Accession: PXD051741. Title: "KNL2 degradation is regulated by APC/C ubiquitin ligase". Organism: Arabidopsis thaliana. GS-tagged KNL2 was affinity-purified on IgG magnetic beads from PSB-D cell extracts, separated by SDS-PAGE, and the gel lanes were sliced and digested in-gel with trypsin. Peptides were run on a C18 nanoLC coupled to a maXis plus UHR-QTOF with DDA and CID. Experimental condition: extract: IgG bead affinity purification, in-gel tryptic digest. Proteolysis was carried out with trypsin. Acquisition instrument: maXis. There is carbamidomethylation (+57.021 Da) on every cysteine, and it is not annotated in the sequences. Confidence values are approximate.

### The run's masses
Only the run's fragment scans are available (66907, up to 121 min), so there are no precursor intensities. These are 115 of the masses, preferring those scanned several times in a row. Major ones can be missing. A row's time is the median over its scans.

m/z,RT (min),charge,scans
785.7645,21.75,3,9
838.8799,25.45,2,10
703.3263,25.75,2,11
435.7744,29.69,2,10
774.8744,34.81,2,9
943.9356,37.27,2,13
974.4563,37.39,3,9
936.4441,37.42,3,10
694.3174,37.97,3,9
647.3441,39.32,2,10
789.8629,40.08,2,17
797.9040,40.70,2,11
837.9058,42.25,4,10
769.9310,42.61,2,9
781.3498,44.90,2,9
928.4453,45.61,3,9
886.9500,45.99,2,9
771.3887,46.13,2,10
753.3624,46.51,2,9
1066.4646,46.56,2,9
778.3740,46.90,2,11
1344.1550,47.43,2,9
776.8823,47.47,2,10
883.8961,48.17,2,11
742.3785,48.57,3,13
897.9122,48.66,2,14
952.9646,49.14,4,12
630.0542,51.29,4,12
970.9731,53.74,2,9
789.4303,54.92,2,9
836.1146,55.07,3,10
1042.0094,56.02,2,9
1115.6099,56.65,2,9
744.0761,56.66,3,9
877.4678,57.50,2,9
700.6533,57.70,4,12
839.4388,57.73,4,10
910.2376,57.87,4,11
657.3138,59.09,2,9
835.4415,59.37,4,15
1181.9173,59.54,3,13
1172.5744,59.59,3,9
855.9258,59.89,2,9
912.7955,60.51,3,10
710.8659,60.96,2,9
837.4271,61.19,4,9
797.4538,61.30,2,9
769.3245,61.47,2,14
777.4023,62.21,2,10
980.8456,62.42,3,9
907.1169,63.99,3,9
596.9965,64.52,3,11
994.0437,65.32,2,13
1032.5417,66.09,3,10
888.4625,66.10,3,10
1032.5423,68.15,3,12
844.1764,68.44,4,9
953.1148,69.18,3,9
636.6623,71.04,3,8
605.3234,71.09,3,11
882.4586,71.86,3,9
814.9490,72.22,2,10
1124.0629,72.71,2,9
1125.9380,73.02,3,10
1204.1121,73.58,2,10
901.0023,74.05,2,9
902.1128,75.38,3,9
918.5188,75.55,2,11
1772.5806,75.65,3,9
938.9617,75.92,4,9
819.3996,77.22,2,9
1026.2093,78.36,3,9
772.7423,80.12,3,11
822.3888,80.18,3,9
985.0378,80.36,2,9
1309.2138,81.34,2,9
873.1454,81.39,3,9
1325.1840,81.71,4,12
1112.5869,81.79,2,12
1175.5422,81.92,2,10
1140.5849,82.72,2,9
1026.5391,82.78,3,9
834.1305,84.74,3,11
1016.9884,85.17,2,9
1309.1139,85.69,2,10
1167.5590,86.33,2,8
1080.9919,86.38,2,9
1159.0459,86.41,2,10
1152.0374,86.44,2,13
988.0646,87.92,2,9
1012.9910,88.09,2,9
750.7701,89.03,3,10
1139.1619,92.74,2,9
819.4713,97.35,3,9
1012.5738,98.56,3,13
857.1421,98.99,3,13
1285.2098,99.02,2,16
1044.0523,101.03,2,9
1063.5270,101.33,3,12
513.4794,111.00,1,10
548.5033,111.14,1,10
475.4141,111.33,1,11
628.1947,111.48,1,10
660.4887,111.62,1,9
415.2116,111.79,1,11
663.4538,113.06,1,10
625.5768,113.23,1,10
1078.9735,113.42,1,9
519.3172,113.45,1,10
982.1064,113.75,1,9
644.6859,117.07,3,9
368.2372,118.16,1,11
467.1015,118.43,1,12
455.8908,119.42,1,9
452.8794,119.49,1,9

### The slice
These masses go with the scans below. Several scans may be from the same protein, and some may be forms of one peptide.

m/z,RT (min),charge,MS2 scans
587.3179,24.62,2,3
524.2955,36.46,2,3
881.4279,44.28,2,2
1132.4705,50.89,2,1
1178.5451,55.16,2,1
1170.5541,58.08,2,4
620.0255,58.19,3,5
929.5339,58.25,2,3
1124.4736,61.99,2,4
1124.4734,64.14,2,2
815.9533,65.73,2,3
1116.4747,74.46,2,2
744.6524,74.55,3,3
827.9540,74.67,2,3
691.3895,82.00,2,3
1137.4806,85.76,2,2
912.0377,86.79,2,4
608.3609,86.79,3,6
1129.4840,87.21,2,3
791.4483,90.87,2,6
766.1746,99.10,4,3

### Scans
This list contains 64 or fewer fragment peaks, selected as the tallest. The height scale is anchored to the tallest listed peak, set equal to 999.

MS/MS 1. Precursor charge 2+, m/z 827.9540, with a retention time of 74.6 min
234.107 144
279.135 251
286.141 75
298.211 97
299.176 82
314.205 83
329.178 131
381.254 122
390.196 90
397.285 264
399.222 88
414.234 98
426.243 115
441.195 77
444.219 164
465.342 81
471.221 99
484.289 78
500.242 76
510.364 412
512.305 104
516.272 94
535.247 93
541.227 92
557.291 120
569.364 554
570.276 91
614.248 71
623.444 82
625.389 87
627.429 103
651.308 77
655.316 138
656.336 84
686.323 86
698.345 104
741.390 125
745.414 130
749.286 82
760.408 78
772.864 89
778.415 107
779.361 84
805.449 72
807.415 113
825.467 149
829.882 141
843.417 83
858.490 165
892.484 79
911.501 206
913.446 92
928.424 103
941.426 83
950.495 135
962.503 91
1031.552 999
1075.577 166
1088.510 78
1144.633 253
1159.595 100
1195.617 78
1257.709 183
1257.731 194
Candidate sequences: {"LDQVNQVIGIDLLSQ": "90%"}
Protein: Serine/threonine-protein phosphatase 2A 65 kDa regulatory subunit A beta isoform (PP2AA2, Q38950) (or a close relative)
Annotation: 858.490: y8; 234.107: y2; 950.495: b9-NH3; 329.178: a3; 745.414: y7; 557.291: y5-H2O; 698.345: b6; 892.484: b8-H2O; 1195.617: b11

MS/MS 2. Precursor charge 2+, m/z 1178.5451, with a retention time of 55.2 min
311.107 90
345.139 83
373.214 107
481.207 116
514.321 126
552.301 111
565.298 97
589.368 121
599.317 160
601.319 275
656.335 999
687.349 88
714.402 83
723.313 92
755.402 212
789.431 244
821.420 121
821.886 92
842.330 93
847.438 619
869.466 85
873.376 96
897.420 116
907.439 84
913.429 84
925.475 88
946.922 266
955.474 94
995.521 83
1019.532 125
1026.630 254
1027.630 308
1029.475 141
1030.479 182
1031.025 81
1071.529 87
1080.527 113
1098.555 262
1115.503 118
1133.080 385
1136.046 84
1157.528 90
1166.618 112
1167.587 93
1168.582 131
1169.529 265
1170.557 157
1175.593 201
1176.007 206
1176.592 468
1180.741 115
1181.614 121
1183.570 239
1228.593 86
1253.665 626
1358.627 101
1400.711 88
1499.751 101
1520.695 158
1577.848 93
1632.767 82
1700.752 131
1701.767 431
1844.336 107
Candidate sequences: {"YM[+15.9949]VANQLYELCEAVGPEPTR": "90%"}
Protein: Serine/threonine-protein phosphatase 2A 65 kDa regulatory subunit A beta isoform (PP2AA2, Q38950) (or a close relative)
Annotation: 656.335: y6; 1169.529: p-H2O 2+; 755.402: y7; 599.317: y5; 1520.695: y13; 1700.752: b14; 1115.503: y10; 481.207: b4; 373.214: y3; 955.474: y9; 723.313: b6; 311.107: b2; 1228.593: y11

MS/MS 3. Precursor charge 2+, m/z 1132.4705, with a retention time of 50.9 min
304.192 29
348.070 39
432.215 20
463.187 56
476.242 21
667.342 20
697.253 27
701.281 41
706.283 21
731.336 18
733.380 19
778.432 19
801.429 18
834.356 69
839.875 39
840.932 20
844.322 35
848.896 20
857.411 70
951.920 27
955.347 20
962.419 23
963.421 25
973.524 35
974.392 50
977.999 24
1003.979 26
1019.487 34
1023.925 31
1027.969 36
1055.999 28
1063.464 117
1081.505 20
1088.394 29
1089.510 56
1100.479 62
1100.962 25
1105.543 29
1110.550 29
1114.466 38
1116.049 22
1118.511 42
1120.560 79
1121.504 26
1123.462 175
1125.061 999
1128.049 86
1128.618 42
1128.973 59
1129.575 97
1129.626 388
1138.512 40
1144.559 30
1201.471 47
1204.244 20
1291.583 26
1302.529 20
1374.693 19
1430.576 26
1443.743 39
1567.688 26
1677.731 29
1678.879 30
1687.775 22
Candidate sequences: {"TDVM[+15.9949]SM[+15.9949]FEDLTQDDQDSVR": "99%"}
Protein: Serine/threonine-protein phosphatase 2A 65 kDa regulatory subunit A beta isoform (PP2AA2, Q38950)
Annotation: 1123.462: p-H2O 2+; 1063.464: y9; 834.356: y7; 463.187: b4; 1201.471: b10; 844.322: b7; 1088.394: b9; 697.253: b6; 1567.688: y13; 1291.583: y11; 1430.576: b12; 963.421: y8 isotope; 962.419: y8; 476.242: y4; 955.347: b8-H2O; 1302.529: b11

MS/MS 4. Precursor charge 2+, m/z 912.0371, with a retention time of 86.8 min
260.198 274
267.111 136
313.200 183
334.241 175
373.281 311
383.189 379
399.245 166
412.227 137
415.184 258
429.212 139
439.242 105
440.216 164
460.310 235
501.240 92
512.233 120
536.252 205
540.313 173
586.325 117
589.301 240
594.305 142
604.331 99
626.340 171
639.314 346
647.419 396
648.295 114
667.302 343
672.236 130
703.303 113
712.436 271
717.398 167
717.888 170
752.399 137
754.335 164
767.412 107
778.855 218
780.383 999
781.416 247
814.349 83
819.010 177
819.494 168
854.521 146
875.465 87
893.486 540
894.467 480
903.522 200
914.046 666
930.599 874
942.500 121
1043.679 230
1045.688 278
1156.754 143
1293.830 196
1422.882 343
Candidate sequences: {"DATIEHLLPIFLSLLK": "99%"}
Protein: Serine/threonine-protein phosphatase 2A 65 kDa regulatory subunit A beta isoform (PP2AA2, Q38950) (or a close relative)
Annotation: 780.383: b7; 930.599: y8; 893.486: b8; 647.419: y11 2+; 383.189: b4-H2O; 667.302: b6; 1422.882: y12; 373.281: y3; 260.198: y2; 460.310: y4; 1043.679: y9; 903.522: p-NH3 2+; 1293.830: y11; 819.010: y14 2+; 854.521: y15 2+; 1156.754: y10; 267.111: int(EH); 512.233: b5-H2O; 875.465: b8-H2O

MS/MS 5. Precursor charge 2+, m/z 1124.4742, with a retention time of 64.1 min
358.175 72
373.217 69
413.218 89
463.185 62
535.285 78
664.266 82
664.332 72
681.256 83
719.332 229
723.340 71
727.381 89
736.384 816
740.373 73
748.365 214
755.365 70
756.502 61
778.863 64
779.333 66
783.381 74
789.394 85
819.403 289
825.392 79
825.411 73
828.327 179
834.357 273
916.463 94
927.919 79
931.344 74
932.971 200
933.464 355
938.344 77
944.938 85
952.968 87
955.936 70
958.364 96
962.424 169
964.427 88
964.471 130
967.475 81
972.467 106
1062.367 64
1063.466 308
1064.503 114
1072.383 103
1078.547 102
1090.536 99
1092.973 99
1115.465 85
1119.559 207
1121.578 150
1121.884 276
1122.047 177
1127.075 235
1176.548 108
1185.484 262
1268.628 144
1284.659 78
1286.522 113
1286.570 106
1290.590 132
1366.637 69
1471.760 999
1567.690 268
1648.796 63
Against scan 3, the neutral mass is about 15.99 Da lighter. The peaks in common include scan 3's b4, y7, y8, y9 and y13. Moved by the same mass: that scan's b6 to 681.256, b7 to 828.327, b9 to 1072.383, b10 to 1185.484, b11 to 1286.522.
Candidate sequences: {"TDVM[+15.9949]SMFEDLTQDDQDSVR": "75%", "TDVMSM[+15.9949]FEDLTQDDQDSVR": "10%"}
Too few site-determining ions to place the modification firmly.
Protein: Serine/threonine-protein phosphatase 2A 65 kDa regulatory subunit A beta isoform (PP2AA2, Q38950)
Annotation for the leading candidate: 1063.466: y9; 834.357: y7; 1567.690: y13; 1185.484: b10; 719.332: y6; 828.327: b7; 962.424: y8; 1286.522: b11; 1176.548: y10; 1072.383: b9; 1115.465: p-H2O 2+; 681.256: b6; 463.185: b4

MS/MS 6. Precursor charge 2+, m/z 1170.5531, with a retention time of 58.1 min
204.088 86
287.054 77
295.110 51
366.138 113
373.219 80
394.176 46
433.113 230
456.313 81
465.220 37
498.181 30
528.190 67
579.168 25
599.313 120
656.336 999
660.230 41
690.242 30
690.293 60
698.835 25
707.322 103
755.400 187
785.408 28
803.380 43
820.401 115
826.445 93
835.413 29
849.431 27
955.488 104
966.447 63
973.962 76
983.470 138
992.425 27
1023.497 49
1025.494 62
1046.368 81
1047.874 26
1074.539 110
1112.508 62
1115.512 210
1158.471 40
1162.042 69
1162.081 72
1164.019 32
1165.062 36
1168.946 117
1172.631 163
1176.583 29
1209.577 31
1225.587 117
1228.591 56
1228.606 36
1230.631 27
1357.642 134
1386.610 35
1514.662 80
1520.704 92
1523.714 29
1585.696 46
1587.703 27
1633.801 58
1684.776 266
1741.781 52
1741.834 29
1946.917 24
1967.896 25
Against scan 2, the neutral mass is about 15.98 Da lighter. The peaks in common include scan 2's y3, y5, y6, y7, y9, y10, y11 and y13. Shifted by that mass: that scan's b4 to 465.220, b6 to 707.322, b14 to 1684.776.
Candidate sequences: {"YMVANQLYELCEAVGPEPTR": "99%"}
Protein: Serine/threonine-protein phosphatase 2A 65 kDa regulatory subunit A beta isoform (PP2AA2, Q38950) (or a close relative)
Annotation: 656.336: y6; 1684.776: b14; 1115.512: y10; 755.400: y7; 983.470: b8; 1357.642: y12; 599.313: y5; 1225.587: b10; 820.401: b7; 955.488: y9; 707.322: b6; 826.445: y8; 1520.704: y13; 1514.662: b12; 373.219: y3; 973.962: y17 2+; 1162.042: p-NH3 2+; 966.447: b8-NH3; 1112.508: b9; 690.293: b6-NH3; 1633.801: y14; 1741.781: b15; 295.110: b2; 1023.497: y18 2+; 394.176: b3; 1585.696: b13; 803.380: b7-NH3; 465.220: b4; 1228.606: y11; 1967.896: b17; 1946.917: y17

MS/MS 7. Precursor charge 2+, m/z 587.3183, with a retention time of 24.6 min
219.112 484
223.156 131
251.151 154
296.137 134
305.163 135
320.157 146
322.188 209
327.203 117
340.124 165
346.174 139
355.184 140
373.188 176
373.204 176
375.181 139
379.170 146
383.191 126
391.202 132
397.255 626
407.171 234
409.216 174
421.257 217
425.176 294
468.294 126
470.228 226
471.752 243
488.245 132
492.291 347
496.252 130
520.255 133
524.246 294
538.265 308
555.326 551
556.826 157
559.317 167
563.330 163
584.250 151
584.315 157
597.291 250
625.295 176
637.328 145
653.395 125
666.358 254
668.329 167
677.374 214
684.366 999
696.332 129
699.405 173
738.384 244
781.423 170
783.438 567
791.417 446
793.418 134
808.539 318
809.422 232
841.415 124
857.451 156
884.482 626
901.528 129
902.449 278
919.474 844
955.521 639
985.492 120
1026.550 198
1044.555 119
Candidate sequences: {"FAATVESAHLK": "99%"}
Protein: Serine/threonine-protein phosphatase 2A 65 kDa regulatory subunit A beta isoform (PP2AA2, Q38950)
Annotation: 684.366: y6; 955.521: y9; 397.255: y3; 884.482: y8; 783.438: y7; 555.326: y5; 219.112: b2; 425.176: int(ESAH); 666.358: y6-H2O; 322.188: int(AHL); 1026.550: y10; 373.188: b4-H2O; 409.216: int(SAHL); 296.137: int(SAH); 391.202: b4; 468.294: y4

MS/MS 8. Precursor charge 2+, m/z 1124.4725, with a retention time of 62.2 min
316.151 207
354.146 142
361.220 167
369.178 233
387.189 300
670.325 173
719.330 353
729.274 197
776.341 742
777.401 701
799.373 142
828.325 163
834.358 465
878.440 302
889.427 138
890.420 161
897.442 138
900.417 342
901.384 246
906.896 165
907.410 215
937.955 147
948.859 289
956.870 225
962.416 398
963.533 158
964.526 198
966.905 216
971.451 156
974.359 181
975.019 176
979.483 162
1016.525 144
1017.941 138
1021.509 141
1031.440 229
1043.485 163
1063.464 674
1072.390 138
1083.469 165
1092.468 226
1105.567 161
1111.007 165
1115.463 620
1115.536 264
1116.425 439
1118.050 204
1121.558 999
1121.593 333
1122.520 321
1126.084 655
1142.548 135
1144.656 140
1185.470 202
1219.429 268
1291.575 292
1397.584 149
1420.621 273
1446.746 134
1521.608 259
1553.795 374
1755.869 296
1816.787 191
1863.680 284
Compared with scan 3, this peptide measures about 16.00 Da lighter. The peaks in common include that scan's y7, y8, y9 and y11. Moved by the same mass: that scan's b7 to 828.325, b9 to 1072.390, b10 to 1185.470.
Candidate sequences: {"TDVMSM[+15.9949]FEDLTQDDQDSVR": "95%", "TDVM[+15.9949]SMFEDLTQDDQDSVR": "5%"}
Too few site-determining ions to place the modification firmly.
Protein: Serine/threonine-protein phosphatase 2A 65 kDa regulatory subunit A beta isoform (PP2AA2, Q38950)
Annotation for the leading candidate: 1063.464: y9; 1115.463: p-H2O 2+; 834.358: y7; 962.416: y8; 719.330: y6; 1291.575: y11; 1420.621: y12; 901.384: y15 2+; 1092.468: p-CH4SO 2+; 966.905: y16 2+; 316.151: b3; 1185.470: b10; 361.220: y3; 828.325: b7; 1397.584: b12-NH3; 1072.390: b9

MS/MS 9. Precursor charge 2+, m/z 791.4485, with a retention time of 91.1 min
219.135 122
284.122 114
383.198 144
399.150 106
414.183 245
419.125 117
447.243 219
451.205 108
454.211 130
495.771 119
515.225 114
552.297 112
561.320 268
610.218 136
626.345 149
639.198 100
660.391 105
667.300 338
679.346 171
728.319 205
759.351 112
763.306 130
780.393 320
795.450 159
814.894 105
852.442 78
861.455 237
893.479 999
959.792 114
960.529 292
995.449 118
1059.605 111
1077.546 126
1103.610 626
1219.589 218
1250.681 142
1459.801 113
Against scan 4, this peptide measures about 241.18 Da lighter. Recurring here: that scan's b6, b7 and b8. Shifted by that mass: scan 4's y4 to 219.135 (y2 here).
Candidate sequences: {"DATIEHLLPIFLSL": "99%"}
Protein: Serine/threonine-protein phosphatase 2A 65 kDa regulatory subunit A beta isoform (PP2AA2, Q38950) (or a close relative)
Annotation: 893.479: b8; 1103.610: b10; 667.300: b6; 780.393: b7; 447.243: b8 2+; 383.198: b4-H2O; 1250.681: b11; 219.135: y2; 495.771: b9 2+

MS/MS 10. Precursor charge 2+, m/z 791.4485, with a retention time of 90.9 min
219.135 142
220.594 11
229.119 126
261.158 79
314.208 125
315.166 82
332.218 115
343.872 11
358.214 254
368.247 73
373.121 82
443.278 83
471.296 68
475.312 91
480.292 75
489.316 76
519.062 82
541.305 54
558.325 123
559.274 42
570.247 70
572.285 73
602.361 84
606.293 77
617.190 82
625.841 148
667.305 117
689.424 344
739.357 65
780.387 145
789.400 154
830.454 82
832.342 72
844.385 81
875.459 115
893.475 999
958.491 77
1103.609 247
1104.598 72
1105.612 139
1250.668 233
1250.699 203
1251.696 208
The same precursor as scan 9 and at about the same time. The peaks in common include scan 9's b6, b7, b8, b10, b11 and y2.
Candidate sequences: {"DATIEHLLPIFLSL": "90%"}
Protein: Serine/threonine-protein phosphatase 2A 65 kDa regulatory subunit A beta isoform (PP2AA2, Q38950) (or a close relative)
Annotation: 893.475: b8; 689.424: y6; 358.214: int(PIF); 1103.609: b10; 1250.668: b11; 625.841: b11 2+; 780.387: b7; 219.135: y2; 314.208: y3-H2O; 558.325: int(PIFLS); 667.305: b6; 332.218: y3; 875.459: b8-H2O; 261.158: int(IF); 471.296: int(LPIF)

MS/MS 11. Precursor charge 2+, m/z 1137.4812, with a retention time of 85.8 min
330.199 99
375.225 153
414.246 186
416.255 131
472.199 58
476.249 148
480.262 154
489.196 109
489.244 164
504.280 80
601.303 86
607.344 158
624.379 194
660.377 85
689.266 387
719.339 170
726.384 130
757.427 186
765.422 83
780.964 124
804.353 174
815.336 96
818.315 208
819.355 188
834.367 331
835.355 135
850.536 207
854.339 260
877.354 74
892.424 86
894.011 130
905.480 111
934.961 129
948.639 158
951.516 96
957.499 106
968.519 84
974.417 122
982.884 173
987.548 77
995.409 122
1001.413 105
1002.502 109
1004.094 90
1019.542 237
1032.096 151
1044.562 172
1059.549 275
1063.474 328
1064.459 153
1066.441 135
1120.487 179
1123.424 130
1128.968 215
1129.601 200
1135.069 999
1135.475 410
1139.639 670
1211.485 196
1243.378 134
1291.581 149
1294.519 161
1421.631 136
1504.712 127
Candidate sequences: {"[+26.0157]-TDVM[+15.9949]SMFEDLTQDDQDSVR": "30%", "[+26.0157]-TDVMSM[+15.9949]FEDLTQDDQDSVR": "5%"}
Too few site-determining ions to place the modification firmly.
Protein: Serine/threonine-protein phosphatase 2A 65 kDa regulatory subunit A beta isoform (PP2AA2, Q38950), if the peptide is right
Annotation for the leading candidate: 689.266: b6-H2O; 834.367: y7; 1063.474: y9; 854.339: b7; 1128.968: p-NH3 2+; 1211.485: b10; 719.339: y6; 1294.519: b11-H2O; 1291.581: y11; 476.249: y4; 489.196: b4

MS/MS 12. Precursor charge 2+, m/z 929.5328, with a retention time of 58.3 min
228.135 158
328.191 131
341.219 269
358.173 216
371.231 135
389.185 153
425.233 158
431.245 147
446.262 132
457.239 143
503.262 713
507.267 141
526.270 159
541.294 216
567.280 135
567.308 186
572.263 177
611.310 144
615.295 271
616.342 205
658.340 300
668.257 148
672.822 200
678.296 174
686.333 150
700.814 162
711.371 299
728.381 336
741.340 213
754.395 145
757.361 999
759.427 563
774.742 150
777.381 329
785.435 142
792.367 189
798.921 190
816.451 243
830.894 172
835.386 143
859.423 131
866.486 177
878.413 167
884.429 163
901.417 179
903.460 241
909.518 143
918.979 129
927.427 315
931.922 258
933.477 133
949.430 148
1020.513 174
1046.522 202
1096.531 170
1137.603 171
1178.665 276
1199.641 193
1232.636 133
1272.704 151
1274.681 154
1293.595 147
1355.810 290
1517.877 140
Candidate sequences: {"LLNPELAIQHILPCVK": "30%", "ILNPEIAIQHILPCVK": "30%", "ILNPELAIQHILPCVK": "30%"}
The sequence fits with Ile and with Leu.
Protein: Serine/threonine-protein phosphatase 2A 65 kDa regulatory subunit A beta isoform (PP2AA2, Q38950) (or a close relative)
Annotation for the leading candidate: 503.262: y4; 759.427: y13 2+; 1355.810: b12; 1178.665: y10; 341.219: b3; 816.451: y14 2+; 616.342: y5; 567.308: b5; 866.486: y7; 389.185: y3-NH3; 1517.877: y13

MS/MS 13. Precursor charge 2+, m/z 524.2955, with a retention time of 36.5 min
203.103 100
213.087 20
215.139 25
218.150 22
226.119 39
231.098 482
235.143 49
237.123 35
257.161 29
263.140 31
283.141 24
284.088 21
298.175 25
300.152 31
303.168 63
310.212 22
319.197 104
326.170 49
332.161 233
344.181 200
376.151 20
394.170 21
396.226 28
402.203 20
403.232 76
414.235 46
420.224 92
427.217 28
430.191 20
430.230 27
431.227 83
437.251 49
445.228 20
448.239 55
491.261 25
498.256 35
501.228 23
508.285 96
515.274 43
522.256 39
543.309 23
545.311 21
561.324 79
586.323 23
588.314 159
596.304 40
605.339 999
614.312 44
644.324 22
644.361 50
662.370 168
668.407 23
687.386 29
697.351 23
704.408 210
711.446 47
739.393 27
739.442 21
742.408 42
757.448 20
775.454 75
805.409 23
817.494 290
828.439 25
Candidate sequences: {"TELVPAYVR": "99%"}
Protein: Serine/threonine-protein phosphatase 2A 65 kDa regulatory subunit A beta isoform (PP2AA2, Q38950)
Annotation: 605.339: y5; 231.098: b2; 817.494: y7; 332.161: int(PAY); 704.408: y6; 344.181: b3; 588.314: y5-NH3; 203.103: a2; 508.285: y4; 420.224: y3-NH3; 431.227: int(VPAY); 303.168: y5 2+; 437.251: y3; 235.143: int(YV-CO); 326.170: b3-H2O; 263.140: int(YV); 687.386: y6-NH3; 257.161: y2-NH3; 491.261: y4-NH3; 310.212: int(LVP); 213.087: b2-H2O

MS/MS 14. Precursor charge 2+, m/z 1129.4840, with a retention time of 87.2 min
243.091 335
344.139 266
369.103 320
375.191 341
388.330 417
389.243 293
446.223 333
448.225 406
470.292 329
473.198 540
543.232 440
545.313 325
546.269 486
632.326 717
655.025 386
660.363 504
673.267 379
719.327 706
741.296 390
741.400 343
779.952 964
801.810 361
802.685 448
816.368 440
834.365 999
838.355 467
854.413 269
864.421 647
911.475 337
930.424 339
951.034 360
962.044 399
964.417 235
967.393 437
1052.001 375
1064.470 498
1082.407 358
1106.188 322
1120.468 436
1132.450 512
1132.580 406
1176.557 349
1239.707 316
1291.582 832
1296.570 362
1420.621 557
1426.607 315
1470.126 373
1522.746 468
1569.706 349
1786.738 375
Candidate sequences: {"[+26.0157]-TDVMSMFEDLTQDDQDSVR": "25%"}
Protein: Serine/threonine-protein phosphatase 2A 65 kDa regulatory subunit A beta isoform (PP2AA2, Q38950), if the peptide is right
Annotation: 834.365: y7; 1291.582: y11; 719.327: y6; 1420.621: y12; 473.198: b4; 838.355: b7; 967.393: b8; 1120.468: p-H2O 2+; 673.267: b6-H2O; 1296.570: b11; 1082.407: b9; 1176.557: y10

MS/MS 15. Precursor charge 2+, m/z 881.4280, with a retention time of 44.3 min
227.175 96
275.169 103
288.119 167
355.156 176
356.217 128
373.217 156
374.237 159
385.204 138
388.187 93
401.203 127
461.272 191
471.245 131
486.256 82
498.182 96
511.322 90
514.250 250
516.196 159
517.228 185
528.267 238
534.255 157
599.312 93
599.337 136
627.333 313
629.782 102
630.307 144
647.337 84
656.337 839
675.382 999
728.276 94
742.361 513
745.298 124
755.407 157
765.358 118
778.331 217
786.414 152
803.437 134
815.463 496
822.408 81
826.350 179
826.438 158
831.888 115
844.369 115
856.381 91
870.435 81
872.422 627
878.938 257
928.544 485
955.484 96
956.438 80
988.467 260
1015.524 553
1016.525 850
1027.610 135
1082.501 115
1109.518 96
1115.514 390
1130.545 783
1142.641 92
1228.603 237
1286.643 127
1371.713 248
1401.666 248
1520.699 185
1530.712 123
Against scan 6, this peptide measures about 578.25 Da lighter. Shared peaks include that scan's y5, y6, y7, y8, y9, y10, y11 and y13. Moved by the same mass: scan 6's b9 to 534.255 (b4 here), b10 to 647.337 (b5 here).
Candidate sequences: {"QLYELCEAVGPEPTR": "99%"}
Protein: Serine/threonine-protein phosphatase 2A 65 kDa regulatory subunit A beta isoform (PP2AA2, Q38950) (or a close relative)
Annotation: 656.337: y6; 872.422: p-H2O 2+; 1115.514: y10; 1228.603: y11; 517.228: b4-NH3; 1520.699: y13; 826.438: y8; 534.255: b4; 755.407: y7; 373.217: y3; 630.307: b5-NH3; 955.484: y9; 599.312: y5; 388.187: b3-NH3; 647.337: b5

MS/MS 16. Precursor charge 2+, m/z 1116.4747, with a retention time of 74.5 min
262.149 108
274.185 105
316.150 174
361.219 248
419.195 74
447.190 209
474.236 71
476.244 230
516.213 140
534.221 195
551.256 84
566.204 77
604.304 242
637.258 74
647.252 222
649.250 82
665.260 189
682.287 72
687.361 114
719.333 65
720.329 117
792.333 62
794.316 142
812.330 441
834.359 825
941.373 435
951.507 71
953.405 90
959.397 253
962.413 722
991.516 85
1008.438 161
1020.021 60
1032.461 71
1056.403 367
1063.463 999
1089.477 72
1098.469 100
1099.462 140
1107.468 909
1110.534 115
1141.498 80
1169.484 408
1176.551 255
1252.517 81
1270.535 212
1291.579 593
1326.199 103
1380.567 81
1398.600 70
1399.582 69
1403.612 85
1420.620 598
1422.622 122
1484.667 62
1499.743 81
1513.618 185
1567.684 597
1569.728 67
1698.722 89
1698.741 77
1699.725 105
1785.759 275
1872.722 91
Against scan 8, the neutral mass is about 16.00 Da lighter. Shared peaks include scan 8's b3, y3, y6, y7, y8, y9, y11 and y12. Shifted by that mass: scan 8's b7 to 812.330, b9 to 1056.403, b10 to 1169.484.
Candidate sequences: {"TDVMSMFEDLTQDDQDSVR": "99%"}
Protein: Serine/threonine-protein phosphatase 2A 65 kDa regulatory subunit A beta isoform (PP2AA2, Q38950)
Annotation: 1063.463: y9; 1107.468: p-H2O 2+; 834.359: y7; 962.413: y8; 1420.620: y12; 1567.684: y13; 1291.579: y11; 812.330: b7; 941.373: b8; 1169.484: b10; 1056.403: b9; 1785.759: y15; 1176.551: y10; 361.219: y3; 604.304: y5; 476.244: y4; 647.252: b6-H2O; 1270.535: b11; 447.190: b4; 534.221: b5; 665.260: b6; 1513.618: b13; 316.150: b3; 1008.438: y17 2+; 794.316: b7-H2O; 516.213: b5-H2O; 274.185: y2; 1699.725: y14 isotope; 1698.722: y14; 1252.517: b11-H2O; 1380.567: b12-H2O; 419.195: a4; 1398.600: b12; 719.333: y6

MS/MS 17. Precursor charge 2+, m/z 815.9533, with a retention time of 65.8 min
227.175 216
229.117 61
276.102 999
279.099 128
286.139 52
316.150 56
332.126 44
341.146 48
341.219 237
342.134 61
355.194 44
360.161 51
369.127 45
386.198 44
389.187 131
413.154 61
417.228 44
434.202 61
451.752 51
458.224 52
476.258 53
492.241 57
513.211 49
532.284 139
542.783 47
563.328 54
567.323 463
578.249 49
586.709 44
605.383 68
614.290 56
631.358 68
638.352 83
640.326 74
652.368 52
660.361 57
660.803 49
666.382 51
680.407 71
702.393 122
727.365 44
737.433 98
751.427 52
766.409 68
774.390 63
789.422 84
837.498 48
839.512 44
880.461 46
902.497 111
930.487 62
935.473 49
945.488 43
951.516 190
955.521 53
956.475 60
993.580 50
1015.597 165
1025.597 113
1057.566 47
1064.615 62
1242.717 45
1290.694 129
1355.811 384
Candidate sequences: {"LLNPELAIQHILPC": "35%", "ILNPEIAIQHILPC": "30%", "ILNPELAIQHILPC": "30%"}
The sequence fits with Ile and with Leu.
Protein: Serine/threonine-protein phosphatase 2A 65 kDa regulatory subunit A beta isoform (PP2AA2, Q38950) (or a close relative)
Annotation for the leading candidate: 276.102: y2; 567.323: b5; 1355.811: b12; 341.219: b3; 227.175: b2; 951.516: y8; 389.187: y3; 1290.694: y11; 680.407: b6; 476.258: y8 2+; 652.368: int(PELAIQ); 751.427: b7; 341.146: int(NPE); 880.461: y7; 1242.717: b11

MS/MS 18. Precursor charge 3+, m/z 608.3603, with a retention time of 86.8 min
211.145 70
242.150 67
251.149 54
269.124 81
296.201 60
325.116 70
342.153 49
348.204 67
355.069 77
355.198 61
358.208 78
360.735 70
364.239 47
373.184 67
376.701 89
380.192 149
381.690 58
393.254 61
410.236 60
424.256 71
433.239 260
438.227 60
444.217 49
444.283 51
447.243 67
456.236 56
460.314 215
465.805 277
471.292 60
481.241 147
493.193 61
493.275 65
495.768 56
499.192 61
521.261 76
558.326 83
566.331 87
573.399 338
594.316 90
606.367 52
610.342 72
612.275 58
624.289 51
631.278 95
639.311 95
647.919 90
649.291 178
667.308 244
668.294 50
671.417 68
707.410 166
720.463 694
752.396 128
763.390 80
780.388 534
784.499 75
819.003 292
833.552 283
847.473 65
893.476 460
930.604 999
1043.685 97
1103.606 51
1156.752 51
Same neutral mass as scan 4, at another charge and at about the same time. The peaks in common include scan 4's b6, b7, b8, y4, y8, y9, y10 and y14 2+.
Candidate sequences: {"DATIEHLLPIFLSLLK": "99%"}
Protein: Serine/threonine-protein phosphatase 2A 65 kDa regulatory subunit A beta isoform (PP2AA2, Q38950) (or a close relative)
Annotation: 930.604: y8; 720.463: y6; 780.388: b7; 893.476: b8; 573.399: y5; 819.003: y14 2+; 833.552: y7; 465.805: y8 2+; 667.308: b6; 460.314: y4; 649.291: b6-H2O; 380.192: int(IEH); 481.241: int(TIEH); 752.396: a7; 1043.685: y9; 639.311: a6; 558.326: int(PIFLS); 211.145: int(LP); 360.735: y6 2+; 671.417: int(PIFLSL); 447.243: b8 2+; 493.275: int(IEHL); 438.227: b8-H2O 2+; 381.690: b7-H2O 2+; 495.768: b9 2+; 251.149: int(HL); 1156.752: y10; 1103.606: b10

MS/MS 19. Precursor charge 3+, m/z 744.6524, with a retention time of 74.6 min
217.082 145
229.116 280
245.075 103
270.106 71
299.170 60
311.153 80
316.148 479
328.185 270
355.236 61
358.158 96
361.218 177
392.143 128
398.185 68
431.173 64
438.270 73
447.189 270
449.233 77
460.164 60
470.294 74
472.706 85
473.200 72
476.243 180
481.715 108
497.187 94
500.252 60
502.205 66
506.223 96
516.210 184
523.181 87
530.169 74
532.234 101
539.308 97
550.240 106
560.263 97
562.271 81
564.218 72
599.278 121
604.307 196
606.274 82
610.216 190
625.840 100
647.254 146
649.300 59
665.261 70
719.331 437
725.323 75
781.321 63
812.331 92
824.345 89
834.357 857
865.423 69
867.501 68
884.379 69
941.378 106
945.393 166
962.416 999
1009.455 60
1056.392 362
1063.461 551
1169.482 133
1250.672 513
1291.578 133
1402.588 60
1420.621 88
Same neutral mass as scan 16, in a different charge state and at about the same time. The peaks in common include that scan's y4, y5, y6, y7, y8, y9, y11 and y12.
Candidate sequences: {"TDVMSMFEDLTQDDQDSVR": "99%"}
Protein: Serine/threonine-protein phosphatase 2A 65 kDa regulatory subunit A beta isoform (PP2AA2, Q38950)
Annotation: 962.416: y8; 834.357: y7; 1063.461: y9; 316.148: b3; 719.331: y6; 1056.392: b9; 229.116: int(DL); 447.189: b4; 604.307: y5; 516.210: b5-H2O; 476.243: y4; 361.218: y3; 945.393: y8-NH3; 647.254: b6-H2O; 217.082: b2; 1169.482: b10; 1291.578: y11; 392.143: int(FED); 481.715: y8 2+; 941.378: b8; 245.075: int(ED); 532.234: y9 2+; 358.158: int(EDL); 497.187: int(MSMF); 812.331: b7; 1420.621: y12; 523.181: int(MFED); 472.706: y8-H2O 2+; 473.200: y8-NH3 2+; 665.261: b6; 884.379: y15-H2O 2+; 460.164: int(TQDD); 1402.588: y12-H2O

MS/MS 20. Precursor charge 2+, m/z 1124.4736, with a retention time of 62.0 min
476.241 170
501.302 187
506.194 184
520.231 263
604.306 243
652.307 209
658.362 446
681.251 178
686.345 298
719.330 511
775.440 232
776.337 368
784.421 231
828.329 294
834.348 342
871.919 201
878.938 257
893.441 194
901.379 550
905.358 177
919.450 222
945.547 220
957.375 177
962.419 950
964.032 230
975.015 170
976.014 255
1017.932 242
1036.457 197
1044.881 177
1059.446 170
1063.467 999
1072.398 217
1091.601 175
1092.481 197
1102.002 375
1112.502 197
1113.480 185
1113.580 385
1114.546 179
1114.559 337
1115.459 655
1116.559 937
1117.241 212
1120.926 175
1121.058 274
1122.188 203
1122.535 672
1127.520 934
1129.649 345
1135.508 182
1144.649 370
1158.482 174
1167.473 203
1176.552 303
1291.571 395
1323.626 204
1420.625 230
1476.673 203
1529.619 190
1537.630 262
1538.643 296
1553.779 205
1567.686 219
The same precursor as scan 8 and at about the same time. The peaks in common include scan 8's b9, y6, y7, y8, y9, y11, y12 and y15 2+.
Candidate sequences: {"TDVMSM[+15.9949]FEDLTQDDQDSVR": "90%", "TDVM[+15.9949]SMFEDLTQDDQDSVR": "10%"}
Too few site-determining ions to place the modification firmly.
Protein: Serine/threonine-protein phosphatase 2A 65 kDa regulatory subunit A beta isoform (PP2AA2, Q38950)
Annotation for the leading candidate: 1063.467: y9; 962.419: y8; 1115.459: p-H2O 2+; 901.379: y15 2+; 719.330: y6; 1291.571: y11; 834.348: y7; 1176.552: y10; 828.329: b7; 604.306: y5; 1420.625: y12; 1567.686: y13; 1072.398: b9; 1167.473: b10-H2O; 1092.481: p-CH4SO 2+; 1529.619: b13; 681.251: b6; 957.375: b8; 476.241: y4

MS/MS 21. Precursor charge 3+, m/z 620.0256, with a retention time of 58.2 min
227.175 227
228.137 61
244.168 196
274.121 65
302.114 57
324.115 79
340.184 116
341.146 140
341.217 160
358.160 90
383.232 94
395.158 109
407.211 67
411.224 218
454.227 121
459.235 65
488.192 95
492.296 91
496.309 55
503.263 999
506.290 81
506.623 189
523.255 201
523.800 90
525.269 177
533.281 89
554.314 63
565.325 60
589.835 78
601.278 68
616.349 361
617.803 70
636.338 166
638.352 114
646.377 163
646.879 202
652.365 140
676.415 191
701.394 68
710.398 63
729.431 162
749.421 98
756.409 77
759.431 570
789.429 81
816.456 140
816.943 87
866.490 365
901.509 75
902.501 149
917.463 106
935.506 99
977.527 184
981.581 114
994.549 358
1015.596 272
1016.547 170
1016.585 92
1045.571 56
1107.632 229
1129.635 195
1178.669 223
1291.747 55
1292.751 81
Candidate sequences: {"LLNPELAIQHILPCVK": "35%", "ILNPEIAIQHILPCVK": "30%", "ILNPELAIQHILPCVK": "30%"}
The sequence fits with Ile and with Leu.
Protein: Serine/threonine-protein phosphatase 2A 65 kDa regulatory subunit A beta isoform (PP2AA2, Q38950) (or a close relative)
Annotation for the leading candidate: 503.263: y4; 759.431: y13 2+; 866.490: y7; 616.349: y5; 994.549: y8; 1107.632: y9; 227.175: b2; 1178.669: y10; 411.224: int(PELA); 646.879: y11 2+ isotope; 1129.635: b10; 506.623: y13 3+; 977.527: y8-NH3; 646.377: y11 2+; 729.431: y6; 341.217: b3; 341.146: int(NPE); 816.456: y14 2+; 652.365: int(PELAIQ); 454.227: int(LNPE); 340.184: int(PEL); 1292.751: y11 isotope; 589.835: y10 2+; 554.314: y9 2+; 565.325: b10 2+; 1291.747: y11

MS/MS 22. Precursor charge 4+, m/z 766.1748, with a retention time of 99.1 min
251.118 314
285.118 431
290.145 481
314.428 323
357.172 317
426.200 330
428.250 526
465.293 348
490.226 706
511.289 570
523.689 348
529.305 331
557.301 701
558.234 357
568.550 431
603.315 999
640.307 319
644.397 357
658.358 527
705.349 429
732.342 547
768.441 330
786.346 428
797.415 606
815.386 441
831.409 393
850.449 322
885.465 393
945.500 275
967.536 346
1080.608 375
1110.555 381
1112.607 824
Candidate sequences: {"LDQVNQVIGIDLLSQSLLPAIVELAEDR": "90%"}
Protein: Serine/threonine-protein phosphatase 2A 65 kDa regulatory subunit A beta isoform (PP2AA2, Q38950) (or a close relative)
Annotation: 603.315: y5; 1112.607: y10; 490.226: y4; 797.415: b7; 732.342: y6; 290.145: y2; 831.409: y7; 1080.608: b10; 967.536: b9; 357.172: b3

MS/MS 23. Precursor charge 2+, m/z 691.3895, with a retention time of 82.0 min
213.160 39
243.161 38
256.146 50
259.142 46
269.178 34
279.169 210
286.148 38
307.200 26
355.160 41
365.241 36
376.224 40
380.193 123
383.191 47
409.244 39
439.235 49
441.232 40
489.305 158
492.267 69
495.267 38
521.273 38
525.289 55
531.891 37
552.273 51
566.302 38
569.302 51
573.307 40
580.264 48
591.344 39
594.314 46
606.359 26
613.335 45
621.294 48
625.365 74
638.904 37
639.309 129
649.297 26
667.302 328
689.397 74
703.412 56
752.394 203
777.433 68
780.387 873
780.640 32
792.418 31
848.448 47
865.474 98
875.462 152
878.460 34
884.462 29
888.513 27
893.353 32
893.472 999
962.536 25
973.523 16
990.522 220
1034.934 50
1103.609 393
Relative to scan 9, this peptide measures about 200.12 Da lighter. Recurring here: that scan's b6, b7, b8 and b10.
Candidate sequences: {"DATIEHLLPIFL": "80%"}
Protein: Serine/threonine-protein phosphatase 2A 65 kDa regulatory subunit A beta isoform (PP2AA2, Q38950) (or a close relative), if the peptide is right
Annotation: 893.472: b8; 780.387: b7; 1103.609: b10; 667.302: b6; 990.522: b9; 279.169: y2; 752.394: a7; 489.305: y4; 875.462: b8-H2O; 639.309: a6; 380.193: int(IEH); 865.474: a8; 383.191: b4-H2O; 649.297: b6-H2O

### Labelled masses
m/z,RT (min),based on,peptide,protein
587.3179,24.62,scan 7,FAATVESAHLK,PP2AA2
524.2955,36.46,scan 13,TELVPAYVR,PP2AA2
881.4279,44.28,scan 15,QLYELCEAVGPEPTR,PP2AA2 (or a close relative)
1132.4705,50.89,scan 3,TDVM[+15.9949]SM[+15.9949]FEDLTQDDQDSVR,PP2AA2
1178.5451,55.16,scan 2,YM[+15.9949]VANQLYELCEAVGPEPTR,PP2AA2 (or a close relative)
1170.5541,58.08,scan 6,YMVANQLYELCEAVGPEPTR,PP2AA2 (or a close relative)
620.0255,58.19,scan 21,LLNPELAIQHILPCVK (I or L uncertain),PP2AA2 (or a close relative)
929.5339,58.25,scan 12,LLNPELAIQHILPCVK (I or L uncertain),PP2AA2 (or a close relative)
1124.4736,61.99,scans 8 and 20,TDVMSM[+15.9949]FEDLTQDDQDSVR (site uncertain),PP2AA2
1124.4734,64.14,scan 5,TDVM[+15.9949]SMFEDLTQDDQDSVR (site uncertain),PP2AA2
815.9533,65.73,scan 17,LLNPELAIQHILPC (I or L uncertain),PP2AA2 (or a close relative)
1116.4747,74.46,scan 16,TDVMSMFEDLTQDDQDSVR,PP2AA2
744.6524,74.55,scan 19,TDVMSMFEDLTQDDQDSVR,PP2AA2
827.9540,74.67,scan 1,LDQVNQVIGIDLLSQ,PP2AA2 (or a close relative)
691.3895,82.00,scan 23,DATIEHLLPIFL (uncertain),"PP2AA2 (or a close relative), if the peptide is right"
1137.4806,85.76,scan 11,[+26.0157]-TDVM[+15.9949]SMFEDLTQDDQDSVR (only a guess),"PP2AA2, if the peptide is right"
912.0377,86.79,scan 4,DATIEHLLPIFLSLLK,PP2AA2 (or a close relative)
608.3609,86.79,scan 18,DATIEHLLPIFLSLLK,PP2AA2 (or a close relative)
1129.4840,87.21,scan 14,[+26.0157]-TDVMSMFEDLTQDDQDSVR (only a guess),"PP2AA2, if the peptide is right"
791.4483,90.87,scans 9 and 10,DATIEHLLPIFLSL,PP2AA2 (or a close relative)
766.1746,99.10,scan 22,LDQVNQVIGIDLLSQSLLPAIVELAEDR,PP2AA2 (or a close relative)

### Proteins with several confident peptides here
- Scans 1, 2, 3, 4, 5, 6, 7, 8, 9, 10, 12, 13, 15, 16, 17, 18, 19, 20, 21 and 22: 11 peptides of Serine/threonine-protein phosphatase 2A 65 kDa regulatory subunit A beta isoform (PP2AA2, Q38950). These scans cover residues 190-219, 259-287, 310-325, 353-368 and 382-409 of its 587 residues. 8 of the peptides could also come from a close relative. Scans 11, 14 and 23 may belong here too.